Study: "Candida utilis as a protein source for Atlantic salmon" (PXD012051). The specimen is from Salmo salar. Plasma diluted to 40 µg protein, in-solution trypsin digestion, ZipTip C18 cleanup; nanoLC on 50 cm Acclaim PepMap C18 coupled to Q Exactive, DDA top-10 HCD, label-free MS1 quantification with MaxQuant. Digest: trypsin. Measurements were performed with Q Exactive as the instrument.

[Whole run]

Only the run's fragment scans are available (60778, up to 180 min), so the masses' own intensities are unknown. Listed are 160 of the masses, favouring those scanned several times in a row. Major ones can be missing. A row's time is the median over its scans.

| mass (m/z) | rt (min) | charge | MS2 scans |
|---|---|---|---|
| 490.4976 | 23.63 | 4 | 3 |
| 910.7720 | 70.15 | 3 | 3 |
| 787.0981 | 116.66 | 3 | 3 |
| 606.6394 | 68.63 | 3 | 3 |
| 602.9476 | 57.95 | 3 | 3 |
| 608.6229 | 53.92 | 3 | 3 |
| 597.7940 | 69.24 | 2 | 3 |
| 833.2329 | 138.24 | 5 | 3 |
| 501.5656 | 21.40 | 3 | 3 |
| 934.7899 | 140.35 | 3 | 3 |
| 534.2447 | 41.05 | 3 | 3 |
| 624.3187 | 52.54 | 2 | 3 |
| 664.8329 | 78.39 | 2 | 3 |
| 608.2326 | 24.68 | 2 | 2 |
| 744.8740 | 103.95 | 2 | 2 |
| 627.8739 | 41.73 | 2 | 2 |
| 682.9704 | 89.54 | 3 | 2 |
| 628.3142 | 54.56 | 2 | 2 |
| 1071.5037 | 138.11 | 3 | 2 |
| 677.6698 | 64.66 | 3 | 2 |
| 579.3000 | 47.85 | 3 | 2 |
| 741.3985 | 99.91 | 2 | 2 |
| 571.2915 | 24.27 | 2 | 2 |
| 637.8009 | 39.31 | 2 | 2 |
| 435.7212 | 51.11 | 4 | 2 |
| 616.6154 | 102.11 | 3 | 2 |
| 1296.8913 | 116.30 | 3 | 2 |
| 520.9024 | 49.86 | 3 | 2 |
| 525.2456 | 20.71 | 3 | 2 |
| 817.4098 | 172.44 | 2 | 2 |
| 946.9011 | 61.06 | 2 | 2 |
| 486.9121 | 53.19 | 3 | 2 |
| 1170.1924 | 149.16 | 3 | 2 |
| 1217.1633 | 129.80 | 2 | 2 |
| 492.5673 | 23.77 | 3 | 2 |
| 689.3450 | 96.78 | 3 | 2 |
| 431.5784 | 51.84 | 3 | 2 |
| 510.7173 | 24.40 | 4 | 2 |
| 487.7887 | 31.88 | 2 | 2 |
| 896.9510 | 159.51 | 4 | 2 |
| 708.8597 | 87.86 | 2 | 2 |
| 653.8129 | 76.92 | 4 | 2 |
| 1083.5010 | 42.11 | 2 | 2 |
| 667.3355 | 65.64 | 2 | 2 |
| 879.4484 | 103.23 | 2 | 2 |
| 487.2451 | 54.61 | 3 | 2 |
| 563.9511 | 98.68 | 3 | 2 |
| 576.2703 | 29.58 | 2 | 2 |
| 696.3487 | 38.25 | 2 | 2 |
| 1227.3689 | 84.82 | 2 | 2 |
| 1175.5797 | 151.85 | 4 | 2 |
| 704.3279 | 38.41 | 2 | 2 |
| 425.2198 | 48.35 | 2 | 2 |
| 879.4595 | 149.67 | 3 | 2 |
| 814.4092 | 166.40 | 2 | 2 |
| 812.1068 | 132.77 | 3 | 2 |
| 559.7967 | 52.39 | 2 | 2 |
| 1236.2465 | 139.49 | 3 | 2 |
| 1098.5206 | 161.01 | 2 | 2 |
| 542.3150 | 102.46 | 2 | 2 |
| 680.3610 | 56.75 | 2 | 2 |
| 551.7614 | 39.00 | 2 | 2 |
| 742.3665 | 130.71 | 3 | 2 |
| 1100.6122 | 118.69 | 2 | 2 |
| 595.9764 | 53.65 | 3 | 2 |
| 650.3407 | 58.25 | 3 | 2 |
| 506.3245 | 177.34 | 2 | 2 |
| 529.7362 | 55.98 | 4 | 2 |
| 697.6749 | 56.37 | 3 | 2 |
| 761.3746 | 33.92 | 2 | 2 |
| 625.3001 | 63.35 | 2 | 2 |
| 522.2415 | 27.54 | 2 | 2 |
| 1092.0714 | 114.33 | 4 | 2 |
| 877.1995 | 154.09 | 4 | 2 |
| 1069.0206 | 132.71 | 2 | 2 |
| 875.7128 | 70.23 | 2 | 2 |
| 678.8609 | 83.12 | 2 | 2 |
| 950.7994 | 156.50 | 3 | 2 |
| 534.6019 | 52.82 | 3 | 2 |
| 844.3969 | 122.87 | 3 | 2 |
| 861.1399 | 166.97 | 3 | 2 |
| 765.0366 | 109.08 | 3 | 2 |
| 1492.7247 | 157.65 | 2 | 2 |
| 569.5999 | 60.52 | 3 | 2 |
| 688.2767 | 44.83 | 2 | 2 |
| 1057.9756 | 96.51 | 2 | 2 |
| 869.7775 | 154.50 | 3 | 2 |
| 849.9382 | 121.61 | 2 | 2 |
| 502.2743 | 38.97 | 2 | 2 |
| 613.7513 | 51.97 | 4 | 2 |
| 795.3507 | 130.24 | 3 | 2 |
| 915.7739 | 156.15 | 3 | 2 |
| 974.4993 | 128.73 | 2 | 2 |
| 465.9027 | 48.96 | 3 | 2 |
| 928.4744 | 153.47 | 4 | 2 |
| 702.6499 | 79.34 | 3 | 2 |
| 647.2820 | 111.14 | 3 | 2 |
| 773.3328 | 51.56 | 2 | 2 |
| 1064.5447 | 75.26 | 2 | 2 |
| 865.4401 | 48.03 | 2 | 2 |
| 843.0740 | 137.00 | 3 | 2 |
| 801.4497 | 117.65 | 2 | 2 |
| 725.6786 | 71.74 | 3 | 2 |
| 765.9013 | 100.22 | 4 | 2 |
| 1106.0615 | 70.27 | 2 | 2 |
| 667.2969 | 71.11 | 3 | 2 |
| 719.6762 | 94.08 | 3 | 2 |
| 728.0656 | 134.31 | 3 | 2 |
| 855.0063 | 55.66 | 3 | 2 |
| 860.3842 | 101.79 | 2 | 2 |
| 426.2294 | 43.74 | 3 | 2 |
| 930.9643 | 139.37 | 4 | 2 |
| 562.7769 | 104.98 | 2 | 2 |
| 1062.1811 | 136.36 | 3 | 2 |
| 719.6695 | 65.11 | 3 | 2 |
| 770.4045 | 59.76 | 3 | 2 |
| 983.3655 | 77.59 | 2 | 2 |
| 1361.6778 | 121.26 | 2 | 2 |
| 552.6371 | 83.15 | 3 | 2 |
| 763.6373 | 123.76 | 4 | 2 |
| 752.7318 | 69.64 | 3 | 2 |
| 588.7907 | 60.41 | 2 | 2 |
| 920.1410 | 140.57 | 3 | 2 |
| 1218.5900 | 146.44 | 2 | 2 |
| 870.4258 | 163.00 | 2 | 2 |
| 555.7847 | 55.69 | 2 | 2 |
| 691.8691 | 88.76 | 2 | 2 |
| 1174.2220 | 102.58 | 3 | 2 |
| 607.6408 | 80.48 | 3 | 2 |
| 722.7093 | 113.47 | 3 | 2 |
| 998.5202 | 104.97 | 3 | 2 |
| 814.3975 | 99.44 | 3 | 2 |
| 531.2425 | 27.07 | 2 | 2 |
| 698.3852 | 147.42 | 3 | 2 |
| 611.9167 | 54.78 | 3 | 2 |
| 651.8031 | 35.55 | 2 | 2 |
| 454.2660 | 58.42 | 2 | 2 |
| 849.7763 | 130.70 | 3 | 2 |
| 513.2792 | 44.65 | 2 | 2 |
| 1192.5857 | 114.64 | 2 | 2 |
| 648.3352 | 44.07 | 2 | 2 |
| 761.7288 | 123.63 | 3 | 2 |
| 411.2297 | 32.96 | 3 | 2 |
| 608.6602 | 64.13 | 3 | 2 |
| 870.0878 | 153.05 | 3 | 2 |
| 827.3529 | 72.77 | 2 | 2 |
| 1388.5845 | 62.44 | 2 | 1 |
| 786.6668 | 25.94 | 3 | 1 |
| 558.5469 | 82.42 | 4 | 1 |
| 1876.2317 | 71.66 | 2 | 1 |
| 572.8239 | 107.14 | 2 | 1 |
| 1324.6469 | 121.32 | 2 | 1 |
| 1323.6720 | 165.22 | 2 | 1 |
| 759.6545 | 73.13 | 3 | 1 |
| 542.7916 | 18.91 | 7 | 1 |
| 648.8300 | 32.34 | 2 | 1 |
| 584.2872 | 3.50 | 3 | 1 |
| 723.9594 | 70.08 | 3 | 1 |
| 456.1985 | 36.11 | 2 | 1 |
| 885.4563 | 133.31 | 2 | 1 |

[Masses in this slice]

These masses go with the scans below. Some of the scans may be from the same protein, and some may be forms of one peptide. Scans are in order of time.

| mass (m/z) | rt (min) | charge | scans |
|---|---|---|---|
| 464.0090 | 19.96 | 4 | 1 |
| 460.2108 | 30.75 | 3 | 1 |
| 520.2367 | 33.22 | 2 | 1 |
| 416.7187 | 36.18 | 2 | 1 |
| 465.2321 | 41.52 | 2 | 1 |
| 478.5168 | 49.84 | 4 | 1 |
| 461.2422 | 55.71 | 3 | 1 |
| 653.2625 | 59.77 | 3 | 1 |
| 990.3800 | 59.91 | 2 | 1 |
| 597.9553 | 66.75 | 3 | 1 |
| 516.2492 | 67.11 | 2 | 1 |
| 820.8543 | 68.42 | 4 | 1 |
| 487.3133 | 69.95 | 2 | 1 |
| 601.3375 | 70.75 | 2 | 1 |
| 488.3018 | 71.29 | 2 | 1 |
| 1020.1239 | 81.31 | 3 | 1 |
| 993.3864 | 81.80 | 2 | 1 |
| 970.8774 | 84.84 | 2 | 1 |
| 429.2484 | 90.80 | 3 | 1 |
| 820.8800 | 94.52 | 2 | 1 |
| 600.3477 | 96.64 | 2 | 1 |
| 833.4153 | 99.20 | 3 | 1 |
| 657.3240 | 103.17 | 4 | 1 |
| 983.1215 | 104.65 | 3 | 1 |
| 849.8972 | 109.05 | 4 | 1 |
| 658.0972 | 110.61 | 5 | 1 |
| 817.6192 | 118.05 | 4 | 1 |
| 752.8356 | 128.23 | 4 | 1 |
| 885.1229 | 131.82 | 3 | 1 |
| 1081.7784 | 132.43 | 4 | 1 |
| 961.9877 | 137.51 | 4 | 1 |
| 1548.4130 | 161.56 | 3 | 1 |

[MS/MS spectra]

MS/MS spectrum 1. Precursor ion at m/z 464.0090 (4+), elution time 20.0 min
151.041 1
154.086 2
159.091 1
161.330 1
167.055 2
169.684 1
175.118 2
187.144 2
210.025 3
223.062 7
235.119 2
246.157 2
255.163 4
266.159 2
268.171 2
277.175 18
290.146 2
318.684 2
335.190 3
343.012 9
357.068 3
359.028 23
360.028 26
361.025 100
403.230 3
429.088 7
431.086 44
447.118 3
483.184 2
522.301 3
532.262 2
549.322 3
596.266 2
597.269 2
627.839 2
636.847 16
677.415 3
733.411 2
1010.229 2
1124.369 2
Shortlist:
#1 HKTTITEDHLKTISTK - 0.90
From: Albumin 1 (alb1, P21848) (or a close relative)
Fragment annotation:
y11++	636.847
y3	335.190
y5	549.322
y6	677.415
y11-H2O++	627.839
b2	266.159
b9++	532.262
y3-H2O++	159.091

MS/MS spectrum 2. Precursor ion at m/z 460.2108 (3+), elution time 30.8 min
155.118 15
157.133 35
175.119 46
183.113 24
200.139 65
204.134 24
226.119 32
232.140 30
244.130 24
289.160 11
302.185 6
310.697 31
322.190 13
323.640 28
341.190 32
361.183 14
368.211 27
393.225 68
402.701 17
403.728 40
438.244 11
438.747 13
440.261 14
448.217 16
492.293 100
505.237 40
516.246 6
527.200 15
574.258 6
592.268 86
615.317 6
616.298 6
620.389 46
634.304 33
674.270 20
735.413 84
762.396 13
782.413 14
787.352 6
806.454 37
Shortlist:
#1 SAAHC(+57.02)FLSGSEGR - 0.99
From: trypsin (LOC101448046, M4V2E4)
Fragment annotation:
y6	592.268
y1	175.119
y5	505.237
y2	232.140
b6	674.270
y4	448.217
b5	527.200
y3	361.183
y6-H2O	574.258
b7	787.352

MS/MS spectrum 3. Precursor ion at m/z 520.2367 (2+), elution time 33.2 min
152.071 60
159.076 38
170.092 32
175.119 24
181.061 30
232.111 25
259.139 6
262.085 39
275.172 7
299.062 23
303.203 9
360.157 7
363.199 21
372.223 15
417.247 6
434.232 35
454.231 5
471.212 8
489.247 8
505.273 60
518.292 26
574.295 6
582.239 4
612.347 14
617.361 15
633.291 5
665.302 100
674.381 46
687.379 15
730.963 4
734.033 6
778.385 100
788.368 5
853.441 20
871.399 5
Shortlist:
#1 NM(+15.99)LC(+57.02)AASTR - 0.99
From: trypsin (LOC101448046, M4V2E4)
Fragment annotation:
y6	665.302
y7	778.385
y5	505.273
b2	262.085
int. AS	159.076
y4	434.232
y1	175.119
y3	363.199
y2-NH3	259.139

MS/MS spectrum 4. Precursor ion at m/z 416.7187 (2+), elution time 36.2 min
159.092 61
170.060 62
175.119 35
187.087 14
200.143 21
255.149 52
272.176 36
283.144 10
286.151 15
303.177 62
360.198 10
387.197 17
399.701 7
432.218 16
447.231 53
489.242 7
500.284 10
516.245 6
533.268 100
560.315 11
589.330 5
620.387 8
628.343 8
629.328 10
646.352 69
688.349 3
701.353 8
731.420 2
Shortlist:
#1 WISPSSR - 0.85
From: DDB1- and CUL4-associated factor 5 (dcaf5, A0ABM3DYW3)
Fragment annotation:
y5	533.268
y6	646.352
immonium W	159.092
a2	272.176
y1	175.119
b3	387.197
y6-NH3	629.328
y6-H2O	628.343
y5-NH3	516.245

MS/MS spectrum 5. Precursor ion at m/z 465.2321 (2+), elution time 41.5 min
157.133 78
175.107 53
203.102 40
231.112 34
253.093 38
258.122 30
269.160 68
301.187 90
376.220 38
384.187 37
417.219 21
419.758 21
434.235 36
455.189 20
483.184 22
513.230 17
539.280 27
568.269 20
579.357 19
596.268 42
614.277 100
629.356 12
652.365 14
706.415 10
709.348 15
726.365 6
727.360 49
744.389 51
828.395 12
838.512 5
Shortlist:
#1 TTITEDHL - 0.99
From: Albumin 1 (alb1, P21848) (or a close relative)
Fragment annotation:
y5	614.277
y2	269.160
a2	175.107
y6	727.360
y5-H2O	596.268
b2	203.102
int. DH	253.093
y3	384.187
int. TEDH	483.184
y4	513.230
y6-H2O	709.348

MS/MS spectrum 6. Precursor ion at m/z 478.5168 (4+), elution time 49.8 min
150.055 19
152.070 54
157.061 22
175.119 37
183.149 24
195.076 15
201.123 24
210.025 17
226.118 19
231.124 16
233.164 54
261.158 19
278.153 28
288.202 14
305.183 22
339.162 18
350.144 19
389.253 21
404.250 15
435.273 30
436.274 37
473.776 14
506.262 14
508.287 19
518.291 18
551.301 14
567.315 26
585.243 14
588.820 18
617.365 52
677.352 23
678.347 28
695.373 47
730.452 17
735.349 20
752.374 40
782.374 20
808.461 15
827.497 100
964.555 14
Shortlist:
#1 KHLEINPDHPIVETLR - 0.99
From: Heat shock protein 90-alpha 1 (HS90A, C0HAB6)
Fragment annotation:
y7	827.497
y5	617.365
y1	175.119
y3	389.253
int. PDH	350.144
b4	508.287
y4	518.291
y10++	588.820
y6	730.452
y2	288.202
y8	964.555
y8-H2O++	473.776

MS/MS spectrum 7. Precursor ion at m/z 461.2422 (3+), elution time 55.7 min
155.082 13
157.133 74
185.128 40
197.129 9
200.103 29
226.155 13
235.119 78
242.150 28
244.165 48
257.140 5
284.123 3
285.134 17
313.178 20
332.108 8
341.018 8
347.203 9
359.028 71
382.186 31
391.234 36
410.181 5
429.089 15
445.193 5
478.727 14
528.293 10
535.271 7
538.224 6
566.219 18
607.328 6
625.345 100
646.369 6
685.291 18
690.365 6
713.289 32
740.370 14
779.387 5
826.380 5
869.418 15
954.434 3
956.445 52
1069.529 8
Shortlist:
#1 LAGALSEDPHFPK - 0.99
From: Sulfhydryl oxidase (LOC106584316, A0A1S3PBL0)
Fragment annotation:
y5	625.345
int. PH	235.119
a2	157.133
y8	956.445
y2	244.165
b2	185.128
y3	391.234
int. PHF	382.186
int. AGA	200.103
b3	242.150
y5++	313.178
int. HF	285.134
y7	869.418
y6	740.370
y8++	478.727
y2-H2O	226.155
y4	528.293
y9	1069.529
int. SED	332.108
y9++	535.271
int. HF-CO	257.140
int. LSED	445.193

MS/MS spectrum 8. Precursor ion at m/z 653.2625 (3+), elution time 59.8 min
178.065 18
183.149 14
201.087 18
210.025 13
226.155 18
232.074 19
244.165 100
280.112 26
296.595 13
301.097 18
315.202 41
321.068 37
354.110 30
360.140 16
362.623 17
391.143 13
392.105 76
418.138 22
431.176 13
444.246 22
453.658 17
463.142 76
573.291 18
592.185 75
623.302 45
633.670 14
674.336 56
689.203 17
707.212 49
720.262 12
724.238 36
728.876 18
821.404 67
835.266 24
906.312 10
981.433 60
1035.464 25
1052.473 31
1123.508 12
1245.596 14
Shortlist:
#1 C(+57.02)C(+57.02)AAEDQAAC(+57.02)FTEEAPK - 0.99
From: Albumin 1 (alb1, P21848) (or a close relative)
Fragment annotation:
y2	244.165
b3	392.105
b4	463.142
b5	592.185
y7	821.404
y8	981.433
y6	674.336
b6	707.212
y3	315.202
b2	321.068
y9	1052.473
b7	835.266
y4	444.246
int. C(+57.02)A	232.074
int. AE	201.087
y5	573.291
y2-H2O	226.155
b6-H2O	689.203
int. TEE	360.140
int. TEEA	431.176
y10	1123.508
b8	906.312

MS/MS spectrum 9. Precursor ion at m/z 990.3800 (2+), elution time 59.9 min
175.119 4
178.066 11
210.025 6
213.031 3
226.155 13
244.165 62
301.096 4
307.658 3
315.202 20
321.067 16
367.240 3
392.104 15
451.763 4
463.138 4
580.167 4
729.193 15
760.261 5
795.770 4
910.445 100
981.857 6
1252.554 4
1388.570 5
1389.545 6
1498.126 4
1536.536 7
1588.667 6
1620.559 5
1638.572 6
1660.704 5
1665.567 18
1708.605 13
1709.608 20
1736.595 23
Compared with scan 8, the neutral mass is about 21.98 Da heavier. Shared peaks include that scan's b2, b3, b4, y2 and y3. Shifted by that mass: scan 8's b6 to 729.193.
Shortlist:
#1 C(+57.02)C(+57.02)AAEDQAAC(+57.02)FTEEAPK and a sodium ion in place of a proton (+21.982 Da), position not fixed by the fragments - 0.90
From: Albumin 1 (alb1, P21848) (or a close relative)
Fragment annotation:
y2	244.165
b15	1736.595
a15 isotope	1709.608
y3	315.202
b14	1665.567
b2	321.067
b6	729.193
b3	392.104
a15	1708.605
y2-H2O	226.155
b13	1536.536
y14	1588.667
p-NH3++	981.857
y12	1388.570
b4	463.138

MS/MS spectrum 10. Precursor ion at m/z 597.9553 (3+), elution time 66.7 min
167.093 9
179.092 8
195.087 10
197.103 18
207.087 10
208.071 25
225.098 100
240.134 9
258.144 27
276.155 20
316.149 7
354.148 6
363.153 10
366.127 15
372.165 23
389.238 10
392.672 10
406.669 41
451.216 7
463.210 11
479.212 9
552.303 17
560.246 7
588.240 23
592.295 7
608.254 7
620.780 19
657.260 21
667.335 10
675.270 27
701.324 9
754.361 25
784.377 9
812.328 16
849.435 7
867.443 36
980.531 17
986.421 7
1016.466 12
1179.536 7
Shortlist:
#1 SHFSSEHLLSDYLEK - 0.99
From: Sulfhydryl oxidase (LOC106584316, A0A1S3PBL0)
Fragment annotation:
b2	225.098
b7++	406.669
y7	867.443
y2-H2O	258.144
b6	675.270
y6	754.361
b3	372.165
b6-H2O	657.260
y2	276.155
b11++	620.780
a2	197.103
y4	552.303
y8	980.531
b7	812.328
int. SDY	366.127
b8++	463.210
b2-H2O	207.087
y3	389.238
int. LSDY	479.212
y13++	784.377
y7-H2O	849.435
int. LSD	316.149

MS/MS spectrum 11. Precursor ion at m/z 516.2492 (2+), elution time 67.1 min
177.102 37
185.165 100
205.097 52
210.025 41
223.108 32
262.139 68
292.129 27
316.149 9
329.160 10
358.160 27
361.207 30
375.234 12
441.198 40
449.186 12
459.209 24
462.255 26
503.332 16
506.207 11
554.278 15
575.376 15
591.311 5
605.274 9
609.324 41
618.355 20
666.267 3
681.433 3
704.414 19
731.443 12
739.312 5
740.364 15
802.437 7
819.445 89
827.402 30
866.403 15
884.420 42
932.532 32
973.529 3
Shortlist:
#1 FGSMFTVDK - 0.99
From: Transforming growth factor-beta-induced protein ig-h3 (tgfbi, A0ABM3ERV6)
Fragment annotation:
y2	262.139
b2	205.097
y8	884.420
y5	609.324
a2	177.102
y3	361.207
y7	827.402
b3	292.129
y4	462.255
y6	740.364
y8-H2O	866.403
int. TVD	316.149
y5-H2O	591.311

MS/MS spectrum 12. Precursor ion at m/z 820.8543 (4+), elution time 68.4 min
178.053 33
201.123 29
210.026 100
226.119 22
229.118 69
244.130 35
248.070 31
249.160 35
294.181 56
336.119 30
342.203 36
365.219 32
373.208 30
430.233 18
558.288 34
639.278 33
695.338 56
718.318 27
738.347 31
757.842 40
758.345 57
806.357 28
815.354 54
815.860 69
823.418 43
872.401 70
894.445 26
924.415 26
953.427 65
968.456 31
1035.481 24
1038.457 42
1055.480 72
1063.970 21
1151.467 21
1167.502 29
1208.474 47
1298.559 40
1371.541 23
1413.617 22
Shortlist: unidentified

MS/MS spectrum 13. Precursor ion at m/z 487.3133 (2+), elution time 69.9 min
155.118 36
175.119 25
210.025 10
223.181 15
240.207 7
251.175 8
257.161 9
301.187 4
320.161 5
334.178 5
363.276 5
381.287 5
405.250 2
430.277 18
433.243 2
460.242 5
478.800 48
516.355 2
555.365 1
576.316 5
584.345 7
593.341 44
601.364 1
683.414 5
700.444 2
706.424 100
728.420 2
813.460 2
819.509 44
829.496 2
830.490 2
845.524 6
Shortlist:
#1 (+26.02)-KLLYGVVR - 0.90
From: Albumin 1 (alb1, P21848) (or a close relative)
Fragment annotation:
y6	706.424
p-NH3++	478.800
y7	819.509
y5	593.341
b1	155.118
y1	175.119
y4	430.277
y2-NH3	257.161
b2-NH3	251.175
b5-NH3	584.345
a2	240.207
b6-NH3	683.414
int. YGV	320.161
y5-NH3	576.316
b3-H2O	363.276
b3	381.287
int. LYG	334.178
b5++	301.187
int. LYGV	433.243
b6	700.444

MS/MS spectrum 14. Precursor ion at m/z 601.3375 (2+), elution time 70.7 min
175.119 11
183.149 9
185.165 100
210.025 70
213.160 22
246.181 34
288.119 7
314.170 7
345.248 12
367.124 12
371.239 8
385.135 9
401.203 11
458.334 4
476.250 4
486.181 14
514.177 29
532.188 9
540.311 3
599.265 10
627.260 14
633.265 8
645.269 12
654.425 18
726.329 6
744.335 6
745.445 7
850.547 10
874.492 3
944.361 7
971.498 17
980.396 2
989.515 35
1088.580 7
Shortlist:
#1 LVS(+27.99)ESAELVKV - 0.90
From: Albumin 1 (alb1, P21848) (or a close relative)
Fragment annotation:
a2	185.165
y9	989.515
y2	246.181
b2	213.160
y9-H2O	971.498
y3	345.248
int. SAEL	401.203
int. ESA	288.119
y7	745.445
y10	1088.580
int. AEL	314.170
b7-H2O	726.329
b7	744.335
y4	458.334
y8	874.492

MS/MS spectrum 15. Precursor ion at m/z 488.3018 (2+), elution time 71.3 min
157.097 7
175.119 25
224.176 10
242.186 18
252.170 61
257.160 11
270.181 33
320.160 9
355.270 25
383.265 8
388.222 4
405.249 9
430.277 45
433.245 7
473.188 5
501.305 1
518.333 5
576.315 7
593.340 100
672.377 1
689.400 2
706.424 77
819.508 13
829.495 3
Relative to scan 13, this peptide measures about 1.98 Da heavier. Shared peaks include that scan's y1, y4, y5, y6 and y7. Moved by the same mass: that scan's b1 to 157.097, b3 to 383.265.
Shortlist:
#1 (+27.99)-KLLYGVVR - 0.85
#2 K(+27.99)LLYGVVR - 0.05
These differ only in where the modification sits.
From: Albumin 1 (alb1, P21848) (or a close relative)
Fragment annotation, taking the likeliest candidate:
y5	593.340
y6	706.424
b2-H2O	252.170
y4	430.277
b2	270.181
a3	355.270
y1	175.119
a2	242.186
y7	819.508
y2-NH3	257.160
int. YGV	320.160
b3	383.265
b1	157.097
int. LYGV	433.245
y5-NH3	576.315
y6-NH3	689.400

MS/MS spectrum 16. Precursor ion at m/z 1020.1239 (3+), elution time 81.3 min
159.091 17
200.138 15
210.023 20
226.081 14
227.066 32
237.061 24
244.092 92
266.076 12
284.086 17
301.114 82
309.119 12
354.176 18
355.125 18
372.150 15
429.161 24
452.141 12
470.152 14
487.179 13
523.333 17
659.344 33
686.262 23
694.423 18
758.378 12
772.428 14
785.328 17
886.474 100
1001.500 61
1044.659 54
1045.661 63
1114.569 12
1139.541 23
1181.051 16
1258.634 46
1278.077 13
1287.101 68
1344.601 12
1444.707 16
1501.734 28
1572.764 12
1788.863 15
Shortlist:
#1 DQGADPDTDQEVNTAGWGSLN(+0.98)NLGSRPDK - 0.85
#2 DQGADPDTDQEVNTAGWGSLNN(+0.98)LGSRPDK - 0.05
These differ only in where the modification sits.
From: trypsin (LOC101448046, M4V2E4)
Fragment annotation, taking the likeliest candidate:
y8	886.474
b2	244.092
b3	301.114
y9	1001.500
y12	1258.634
y6	659.344
b2-NH3	227.066
y14	1501.734
int. DPDT	429.161
int. PDTDQE	686.262
b4-NH3	355.125
immonium W	159.091
b3-NH3	284.086
y13	1444.707
b4	372.150
b2-H2O	226.081
b5-NH3	470.152
y7	772.428
b5	487.179
y24-NH3++	1278.077
y15	1572.764
y10	1114.569

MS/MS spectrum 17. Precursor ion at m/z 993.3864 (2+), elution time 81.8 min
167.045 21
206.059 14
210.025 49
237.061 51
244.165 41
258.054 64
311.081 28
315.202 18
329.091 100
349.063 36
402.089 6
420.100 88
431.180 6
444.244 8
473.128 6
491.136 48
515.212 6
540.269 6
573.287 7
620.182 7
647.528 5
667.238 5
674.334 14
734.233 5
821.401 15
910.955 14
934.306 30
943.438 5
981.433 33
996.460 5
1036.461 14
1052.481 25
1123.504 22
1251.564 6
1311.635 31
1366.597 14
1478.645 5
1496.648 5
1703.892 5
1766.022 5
Relative to scan 8, the neutral mass is about 27.99 Da heavier. The peaks in common include that scan's y2, y3, y4, y5, y6, y7, y8 and y10. Moved by the same mass: scan 8's b2 to 349.063, b3 to 420.100, b4 to 491.136, b5 to 620.182, b8 to 934.306.
Shortlist:
#1 (+27.99)-C(+57.02)C(+57.02)AAEDQAAC(+57.02)FTEEAPK - 0.90
From: Albumin 1 (alb1, P21848) (or a close relative)
Fragment annotation:
b3	420.100
b4	491.136
y2	244.165
b2	349.063
y8	981.433
b8	934.306
y10	1123.504
y3	315.202
y7	821.401
y6	674.334
y12	1366.597
y4	444.244
b5	620.182
y5	573.287
b4-H2O	473.128
y11	1251.564
b3-H2O	402.089

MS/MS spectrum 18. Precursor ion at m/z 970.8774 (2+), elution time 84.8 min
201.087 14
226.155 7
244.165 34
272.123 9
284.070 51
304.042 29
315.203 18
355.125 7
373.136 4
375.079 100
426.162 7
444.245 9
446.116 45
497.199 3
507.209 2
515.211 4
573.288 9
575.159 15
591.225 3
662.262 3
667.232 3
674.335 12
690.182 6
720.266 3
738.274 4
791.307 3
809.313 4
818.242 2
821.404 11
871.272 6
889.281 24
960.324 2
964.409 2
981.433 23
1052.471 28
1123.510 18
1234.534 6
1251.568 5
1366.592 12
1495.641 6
Shortlist: unidentified

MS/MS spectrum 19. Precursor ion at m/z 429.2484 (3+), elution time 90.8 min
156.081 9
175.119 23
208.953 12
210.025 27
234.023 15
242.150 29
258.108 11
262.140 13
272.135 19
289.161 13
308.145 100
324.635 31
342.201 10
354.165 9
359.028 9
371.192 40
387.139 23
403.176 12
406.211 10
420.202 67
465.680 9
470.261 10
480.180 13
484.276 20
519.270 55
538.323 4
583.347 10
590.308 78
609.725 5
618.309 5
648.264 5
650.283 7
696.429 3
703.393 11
Shortlist:
#1 LQELVIAVMNR - 0.99
From: trypsin (LOC101448046, M4V2E4)
Fragment annotation:
y5	590.308
y3	420.202
y4	519.270
b3	371.192
b2	242.150
y1	175.119
b4	484.276
y2-NH3	272.135
y2	289.161
y3-NH3	403.176
int. QE	258.108
y6	703.393
b5	583.347
int. ELV	342.201
int. QELV	470.261
b3-NH3	354.165
b6	696.429

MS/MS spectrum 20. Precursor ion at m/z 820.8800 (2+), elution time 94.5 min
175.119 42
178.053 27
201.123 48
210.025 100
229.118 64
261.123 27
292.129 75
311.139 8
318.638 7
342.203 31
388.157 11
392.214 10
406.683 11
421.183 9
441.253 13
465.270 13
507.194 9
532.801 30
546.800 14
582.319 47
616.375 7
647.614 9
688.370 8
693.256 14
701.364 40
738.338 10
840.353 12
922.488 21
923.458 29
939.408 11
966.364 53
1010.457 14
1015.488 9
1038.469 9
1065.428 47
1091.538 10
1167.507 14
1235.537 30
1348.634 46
Shortlist: no peptide assigned

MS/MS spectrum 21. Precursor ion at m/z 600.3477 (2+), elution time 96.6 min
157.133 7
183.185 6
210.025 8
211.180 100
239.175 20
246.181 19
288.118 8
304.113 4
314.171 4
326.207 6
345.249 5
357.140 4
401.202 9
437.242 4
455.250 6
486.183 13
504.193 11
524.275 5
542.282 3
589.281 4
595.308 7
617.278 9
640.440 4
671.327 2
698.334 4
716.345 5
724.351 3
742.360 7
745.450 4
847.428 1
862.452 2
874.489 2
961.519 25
Relative to scan 14, the neutral mass is about 1.98 Da lighter. The peaks in common include scan 14's y2, y3, y7 and y8. Shifted by that mass: that scan's b7 to 742.360.
Shortlist:
#1 (+26.02)-LVSESAELVKV - 0.90
From: Albumin 1 (alb1, P21848) (or a close relative)
Fragment annotation:
a2	211.180
y9	961.519
b2	239.175
y2	246.181
int. SAEL	401.202
int. ESA	288.118
b7	742.360
b6-H2O	595.308
b4	455.250
b3	326.207
y3	345.249
b5-H2O	524.275
int. SES	304.113
y7	745.450
int. AEL	314.171
b4-H2O	437.242
b5	542.282
b7-H2O	724.351
y8	874.489

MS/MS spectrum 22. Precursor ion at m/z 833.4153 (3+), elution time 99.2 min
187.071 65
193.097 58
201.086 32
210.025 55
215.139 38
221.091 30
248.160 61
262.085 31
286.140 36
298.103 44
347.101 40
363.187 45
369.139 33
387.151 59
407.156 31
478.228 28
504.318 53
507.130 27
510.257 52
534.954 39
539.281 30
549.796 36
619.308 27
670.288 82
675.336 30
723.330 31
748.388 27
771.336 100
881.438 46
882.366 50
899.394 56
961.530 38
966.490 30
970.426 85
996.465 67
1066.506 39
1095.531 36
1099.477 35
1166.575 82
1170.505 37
Shortlist:
#1 KPGLYTTISHYSQWIDKTMTQ - 0.60
From: trypsin (LOC101448046, M4V2E4), if the peptide is right
Fragment annotation:
b9	961.530
b10++	549.796
y6	723.330
y10++	619.308
Probable co-eluting peptide: GYGEVLTTC(+57.02)C(+57.02)GEAEAQTC(+57.02)FDTK/3 at m/z 833.02, with b2 221.091, y2 248.160, y3 363.187, b4 407.156, y4 510.257, y5 670.288, y6 771.336, y7 899.394, y8 970.426, y9 1099.477, y10 1170.505

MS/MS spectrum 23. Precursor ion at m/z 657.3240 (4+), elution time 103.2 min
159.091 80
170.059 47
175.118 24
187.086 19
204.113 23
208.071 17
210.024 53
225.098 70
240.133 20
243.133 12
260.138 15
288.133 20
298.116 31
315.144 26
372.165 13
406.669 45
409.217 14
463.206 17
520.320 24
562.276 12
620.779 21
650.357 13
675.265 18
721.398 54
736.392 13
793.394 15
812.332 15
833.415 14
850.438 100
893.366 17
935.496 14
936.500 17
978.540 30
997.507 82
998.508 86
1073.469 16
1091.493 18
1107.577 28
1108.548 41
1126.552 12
Shortlist:
#1 SHFSSEHLLSDYLEKEAQLFSR as its M+3 isotope - 0.99
From: Sulfhydryl oxidase (LOC106584316, A0A1S3PBL0)
Fragment annotation:
y7	850.438
b2	225.098
y6	721.398
b7++	406.669
y8	978.540
y9	1107.577
y1	175.118
b11++	620.779
b6	675.265
b8++	463.206
b7	812.332
y13++	793.394
y7-NH3	833.415
y3	409.217
y5	650.357
b3	372.165
int. LE	243.133
y19++	1126.552

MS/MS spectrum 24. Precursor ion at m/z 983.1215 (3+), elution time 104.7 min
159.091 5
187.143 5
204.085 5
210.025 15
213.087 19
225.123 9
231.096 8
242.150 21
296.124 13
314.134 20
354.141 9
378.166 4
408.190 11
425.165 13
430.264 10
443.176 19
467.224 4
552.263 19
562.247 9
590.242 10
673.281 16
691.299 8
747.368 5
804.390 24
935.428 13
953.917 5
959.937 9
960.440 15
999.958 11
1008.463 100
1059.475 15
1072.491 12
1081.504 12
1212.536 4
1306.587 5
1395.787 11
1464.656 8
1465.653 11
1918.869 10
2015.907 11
Shortlist:
#1 IQPDTEFTPPELDASSFHMGPELC(+57.02)TK - 0.90
From: Albumin 1 (alb1, P21848) (or a close relative)
Fragment annotation:
y18++	1008.463
y7	804.390
b2	242.150
int. PDT	314.134
int. PD	213.087
int. PDTE	443.176
int. PPELD	552.263
y17++ isotope	960.440
y8	935.428
int. PDT-H2O	296.124
y9	1072.491
y18-NH3++	999.958
y3	408.190
y18	2015.907
y13 isotope	1465.653
y17	1918.869
int. PDTEF	590.242
y17++	959.937
b2-NH3	225.123
int. TE	231.096
y13	1464.656
y6	747.368
y11	1306.587
int. TEF	378.166

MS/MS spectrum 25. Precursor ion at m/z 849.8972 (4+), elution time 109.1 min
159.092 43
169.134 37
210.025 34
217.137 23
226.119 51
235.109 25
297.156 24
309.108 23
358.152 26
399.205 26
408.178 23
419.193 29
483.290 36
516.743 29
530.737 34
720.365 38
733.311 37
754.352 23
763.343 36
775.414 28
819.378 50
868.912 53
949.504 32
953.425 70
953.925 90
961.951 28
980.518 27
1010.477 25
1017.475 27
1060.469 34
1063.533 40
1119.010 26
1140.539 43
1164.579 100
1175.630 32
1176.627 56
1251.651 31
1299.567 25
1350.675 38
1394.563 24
Shortlist:
#1 MKHEC(+57.02)GGFLVADQWVMSAAHC(+57.02)FLSGSEGRK as its M+1 isotope - 0.90
From: trypsin (LOC101448046, M4V2E4)
Fragment annotation:
y16++	868.912
y15++	819.378
immonium W	159.092
y10	1140.539
y7	720.365
b9	1060.469
b9++	530.737
y17++	961.951
y18-NH3++	1017.475
y9	980.518
y20++	1119.010

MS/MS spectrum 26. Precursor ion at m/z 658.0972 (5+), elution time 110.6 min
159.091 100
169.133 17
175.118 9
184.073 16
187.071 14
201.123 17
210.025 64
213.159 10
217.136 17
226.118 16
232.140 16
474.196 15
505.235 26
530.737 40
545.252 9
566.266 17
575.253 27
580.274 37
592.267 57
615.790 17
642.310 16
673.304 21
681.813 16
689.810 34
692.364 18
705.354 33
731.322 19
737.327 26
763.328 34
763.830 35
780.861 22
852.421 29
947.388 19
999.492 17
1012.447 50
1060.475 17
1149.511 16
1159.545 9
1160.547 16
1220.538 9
Shortlist:
#1 MKHEC(+57.02)GGFLVADQWVM(+15.99)SAAHC(+57.02)FLSGSEGR as its M+3 isotope - 0.98
From: trypsin (LOC101448046, M4V2E4)
Fragment annotation:
immonium W	159.091
y6	592.267
y9	1012.447
b9++	530.737
b10++	580.274
y14++ isotope	763.830
y14++	763.328
y13++	689.810
y7	705.354
y8	852.421
y10++	575.253
y5	505.235
b13++	737.327
b12++	673.304
b8	947.388
b11++	615.790
b9	1060.475
int. LS	201.123
y2	232.140
y10	1149.511
b10 isotope	1160.547
b8++	474.196
int. AD	187.071
int. LV	213.159
y1	175.118
y11	1220.538
b10	1159.545

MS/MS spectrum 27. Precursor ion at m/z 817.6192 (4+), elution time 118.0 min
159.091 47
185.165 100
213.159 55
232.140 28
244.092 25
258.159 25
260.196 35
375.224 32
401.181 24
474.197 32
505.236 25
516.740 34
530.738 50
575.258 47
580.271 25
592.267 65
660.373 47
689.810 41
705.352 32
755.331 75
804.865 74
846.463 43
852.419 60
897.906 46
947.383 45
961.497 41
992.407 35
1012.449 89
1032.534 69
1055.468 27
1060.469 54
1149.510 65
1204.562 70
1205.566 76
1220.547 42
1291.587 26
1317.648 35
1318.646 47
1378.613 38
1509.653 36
Against scan 2, the neutral mass is about 1888.84 Da heavier. Recurring here: that scan's y2, y5 and y6.
Shortlist:
#1 MKHEC(+57.02)GGFLVADQWVMSAAHC(+57.02)FLSGSEGR - 0.99
From: trypsin (LOC101448046, M4V2E4)
Fragment annotation:
int. LV-CO	185.165
y9	1012.449
y14++	755.331
y15++	804.865
y6	592.267
y10	1149.510
y8	852.419
int. LV	213.159
b9	1060.469
b9++	530.738
immonium W	159.091
y10++	575.258
y16++	897.906
b8	947.383
y11	1220.547
y13++	689.810
y13	1378.613
y14	1509.653
b8++	474.197
y7	705.352
y2	232.140
y12	1291.587
y5	505.236
int. DQ	244.092
b10++	580.271

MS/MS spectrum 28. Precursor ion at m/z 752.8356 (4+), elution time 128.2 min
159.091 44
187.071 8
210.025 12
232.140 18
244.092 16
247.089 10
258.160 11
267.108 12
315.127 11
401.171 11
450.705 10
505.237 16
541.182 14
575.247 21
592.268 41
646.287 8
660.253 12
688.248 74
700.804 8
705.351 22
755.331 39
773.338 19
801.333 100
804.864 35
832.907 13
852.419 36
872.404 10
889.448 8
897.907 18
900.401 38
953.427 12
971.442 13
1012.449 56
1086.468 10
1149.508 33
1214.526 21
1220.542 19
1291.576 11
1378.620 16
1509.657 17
Against scan 27, the neutral mass is about 259.13 Da lighter. Shared peaks include that scan's y10, y11, y12, y13, y14, y14++, y15++ and y16++. Moved by the same mass, divided by the ion's charge: that scan's b8 to 688.248 (b6 here), b9 to 801.333 (b7 here), b9++ to 401.171 (b7++ here), b10++ to 450.705 (b8++ here).
Shortlist:
#1 HEC(+57.02)GGFLVADQWVMSAAHC(+57.02)FLSGSEGR - 0.99
From: trypsin (LOC101448046, M4V2E4)
Fragment annotation:
b7	801.333
b6	688.248
y9	1012.449
immonium W	159.091
y6	592.268
y14++	755.331
b8	900.401
y8	852.419
y15++	804.864
y10	1149.508
y7	705.351
b11	1214.526
a7	773.338
y11	1220.542
y2	232.140
y16++	897.907
y14	1509.657
y5	505.237
y13	1378.620
int. DQ	244.092
b5	541.182
b9	971.442
a6	660.253
b9-H2O	953.427
b2	267.108
int. ADQ	315.127
b7++	401.171
y12	1291.576
b8++	450.705
a8	872.404
b10	1086.468
int. AD	187.071
b12++	700.804

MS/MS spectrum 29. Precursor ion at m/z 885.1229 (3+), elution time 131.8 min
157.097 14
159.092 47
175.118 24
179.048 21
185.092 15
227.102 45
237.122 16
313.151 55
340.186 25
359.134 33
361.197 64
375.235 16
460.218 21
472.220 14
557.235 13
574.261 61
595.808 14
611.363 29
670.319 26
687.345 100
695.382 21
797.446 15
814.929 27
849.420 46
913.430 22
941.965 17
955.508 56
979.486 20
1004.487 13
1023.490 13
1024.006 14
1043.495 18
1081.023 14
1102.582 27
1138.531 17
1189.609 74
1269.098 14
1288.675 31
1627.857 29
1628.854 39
Shortlist: unknown

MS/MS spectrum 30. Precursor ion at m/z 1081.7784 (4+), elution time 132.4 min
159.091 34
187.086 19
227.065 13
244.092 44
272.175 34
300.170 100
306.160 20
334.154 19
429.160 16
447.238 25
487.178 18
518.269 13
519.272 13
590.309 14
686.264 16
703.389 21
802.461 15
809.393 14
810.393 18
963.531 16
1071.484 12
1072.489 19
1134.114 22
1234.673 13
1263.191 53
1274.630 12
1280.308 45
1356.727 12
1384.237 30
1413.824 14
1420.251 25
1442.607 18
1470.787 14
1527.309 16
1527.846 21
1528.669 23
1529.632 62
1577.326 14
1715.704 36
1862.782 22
Relative to scan 19, this peptide measures about 3038.36 Da heavier. The peaks in common include that scan's y4, y5 and y6.
Shortlist:
#1 DQGADPDTDQEVNTAGWGSLNNLGSRPDKLQELVIAVMNR - 0.90
From: trypsin (LOC101448046, M4V2E4)
Fragment annotation:
b2	244.092
immonium W	159.091
y25++	1384.237
y20++	1134.114
y6	703.389
b5	487.178
int. DPDT	429.160
y28++	1527.309
int. PDTDQE	686.264
y17++	963.531
y7	802.461
y12	1413.824
y5	590.309
y4	519.272
b2-NH3	227.065

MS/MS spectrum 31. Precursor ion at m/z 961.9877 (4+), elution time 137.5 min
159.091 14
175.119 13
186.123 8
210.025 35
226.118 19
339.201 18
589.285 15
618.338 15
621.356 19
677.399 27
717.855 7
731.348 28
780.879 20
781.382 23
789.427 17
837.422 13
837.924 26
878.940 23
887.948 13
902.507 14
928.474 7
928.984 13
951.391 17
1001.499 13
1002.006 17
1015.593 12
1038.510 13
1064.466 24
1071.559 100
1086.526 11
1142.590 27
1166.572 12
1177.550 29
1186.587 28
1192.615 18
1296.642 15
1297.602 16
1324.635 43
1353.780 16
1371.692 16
Shortlist:
#1 RYPC(+57.02)GMWILFHVLTVQAEEAAGKDPQEVLQAMR as its M+1 isotope - 0.50
#2 RYPC(+57.02)GMWILFHVLTVQ(+0.98)AEEAAGKDPQEVLQAMR - 0.35
The 1 Da shift has two readings: isotope or deamidation.
From: Sulfhydryl oxidase (LOC106584316, A0A1S3PBL0)
Fragment annotation, taking the likeliest candidate:
y9	1071.559
b10	1324.635
b9	1177.550
y10	1186.587
b11++	731.348
y21++	1142.590
b13++ isotope	837.924
b8	1064.466
b14-H2O++	878.940
b12++ isotope	781.382
b12++	780.879
int. PQ	226.118
b7	951.391
b16++ isotope	1002.006
y12	1371.692
y5	618.338
b9++	589.285
a10	1296.642
immonium W	159.091
b14++	887.948
b15-NH3++	928.984
b13++	837.422
y1	175.119
b16++	1001.499
int. GK	186.123
b15-H2O++	928.474

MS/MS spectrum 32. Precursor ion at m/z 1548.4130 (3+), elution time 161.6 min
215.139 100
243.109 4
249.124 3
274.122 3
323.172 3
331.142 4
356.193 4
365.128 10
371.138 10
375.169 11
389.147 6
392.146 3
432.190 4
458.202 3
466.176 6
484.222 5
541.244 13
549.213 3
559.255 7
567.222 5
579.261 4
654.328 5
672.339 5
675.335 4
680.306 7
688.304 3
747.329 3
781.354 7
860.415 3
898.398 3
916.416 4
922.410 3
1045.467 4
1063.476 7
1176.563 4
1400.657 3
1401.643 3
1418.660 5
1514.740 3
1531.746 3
Shortlist: unknown

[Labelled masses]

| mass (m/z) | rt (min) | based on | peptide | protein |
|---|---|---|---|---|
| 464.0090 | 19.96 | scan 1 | HKTTITEDHLKTISTK | alb1 (or a close relative) |
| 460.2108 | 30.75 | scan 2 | SAAHC(+57.02)FLSGSEGR | trypsin (M4V2E4) |
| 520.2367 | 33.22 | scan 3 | NM(+15.99)LC(+57.02)AASTR | trypsin (M4V2E4) |
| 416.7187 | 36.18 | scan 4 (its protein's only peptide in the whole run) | WISPSSR | dcaf5 (rests on one peptide) |
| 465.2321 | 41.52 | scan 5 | TTITEDHL | alb1 (or a close relative) |
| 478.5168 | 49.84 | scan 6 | KHLEINPDHPIVETLR | HS90A |
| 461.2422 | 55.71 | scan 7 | LAGALSEDPHFPK | Sulfhydryl oxidase (A0A1S3PBL0) |
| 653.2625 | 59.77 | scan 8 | C(+57.02)C(+57.02)AAEDQAAC(+57.02)FTEEAPK | alb1 (or a close relative) |
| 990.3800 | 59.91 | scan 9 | C(+57.02)C(+57.02)AAEDQAAC(+57.02)FTEEAPK and a sodium ion in place of a proton (+21.982 Da), position not fixed by the fragments | alb1 (or a close relative) |
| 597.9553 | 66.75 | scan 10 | SHFSSEHLLSDYLEK | Sulfhydryl oxidase (A0A1S3PBL0) |
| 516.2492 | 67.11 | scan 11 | FGSMFTVDK | tgfbi |
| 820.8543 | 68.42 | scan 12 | unassigned | - |
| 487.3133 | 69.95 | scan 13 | (+26.02)-KLLYGVVR | alb1 (or a close relative) |
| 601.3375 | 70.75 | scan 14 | LVS(+27.99)ESAELVKV | alb1 (or a close relative) |
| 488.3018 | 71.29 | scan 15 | (+27.99)-KLLYGVVR (site uncertain) | alb1 (or a close relative) |
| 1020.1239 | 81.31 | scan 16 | DQGADPDTDQEVNTAGWGSLN(+0.98)NLGSRPDK (site uncertain) | trypsin (M4V2E4) |
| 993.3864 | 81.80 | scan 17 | (+27.99)-C(+57.02)C(+57.02)AAEDQAAC(+57.02)FTEEAPK | alb1 (or a close relative) |
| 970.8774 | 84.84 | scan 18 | unassigned | - |
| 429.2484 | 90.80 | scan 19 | LQELVIAVMNR | trypsin (M4V2E4) |
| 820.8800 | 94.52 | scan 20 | unassigned | - |
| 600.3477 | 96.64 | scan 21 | (+26.02)-LVSESAELVKV | alb1 (or a close relative) |
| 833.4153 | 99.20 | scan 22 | KPGLYTTISHYSQWIDKTMTQ (uncertain) | trypsin (M4V2E4), if the peptide is right |
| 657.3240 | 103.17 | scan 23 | SHFSSEHLLSDYLEKEAQLFSR as its M+3 isotope | Sulfhydryl oxidase (A0A1S3PBL0) |
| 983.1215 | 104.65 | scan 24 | IQPDTEFTPPELDASSFHMGPELC(+57.02)TK | alb1 (or a close relative) |
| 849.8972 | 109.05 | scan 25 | MKHEC(+57.02)GGFLVADQWVMSAAHC(+57.02)FLSGSEGRK as its M+1 isotope | trypsin (M4V2E4) |
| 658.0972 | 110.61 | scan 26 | MKHEC(+57.02)GGFLVADQWVM(+15.99)SAAHC(+57.02)FLSGSEGR as its M+3 isotope | trypsin (M4V2E4) |
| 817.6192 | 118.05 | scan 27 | MKHEC(+57.02)GGFLVADQWVMSAAHC(+57.02)FLSGSEGR | trypsin (M4V2E4) |
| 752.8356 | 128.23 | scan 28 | HEC(+57.02)GGFLVADQWVMSAAHC(+57.02)FLSGSEGR | trypsin (M4V2E4) |
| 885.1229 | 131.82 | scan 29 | unassigned | - |
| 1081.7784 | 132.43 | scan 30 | DQGADPDTDQEVNTAGWGSLNNLGSRPDKLQELVIAVMNR | trypsin (M4V2E4) |
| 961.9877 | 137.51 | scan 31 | RYPC(+57.02)GMWILFHVLTVQAEEAAGKDPQEVLQAMR as its M+1 isotope (uncertain) | Sulfhydryl oxidase (A0A1S3PBL0) |
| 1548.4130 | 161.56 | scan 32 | unassigned | - |

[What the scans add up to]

- Scans 1, 5, 8, 9, 13, 14, 15, 17, 21 and 24: 6 peptides of Albumin 1 (alb1, P21848). These scans cover residues 514-539, 550-573 and 581-608 of its 608 residues. Each could also come from a close relative.
- Scans 2, 3, 16, 19, 25, 26, 27, 28 and 30: 8 peptides of trypsin (LOC101448046, M4V2E4). These scans cover residues 12-41, 102-141 and 157-165 of its 219 residues. Scan 22 may belong here too.
- Scans 7, 10, 23 and 31: 4 peptides of Sulfhydryl oxidase (LOC106584316, A0A1S3PBL0). These scans cover residues 414-446, 494-506 and 539-560 of its 812 residues.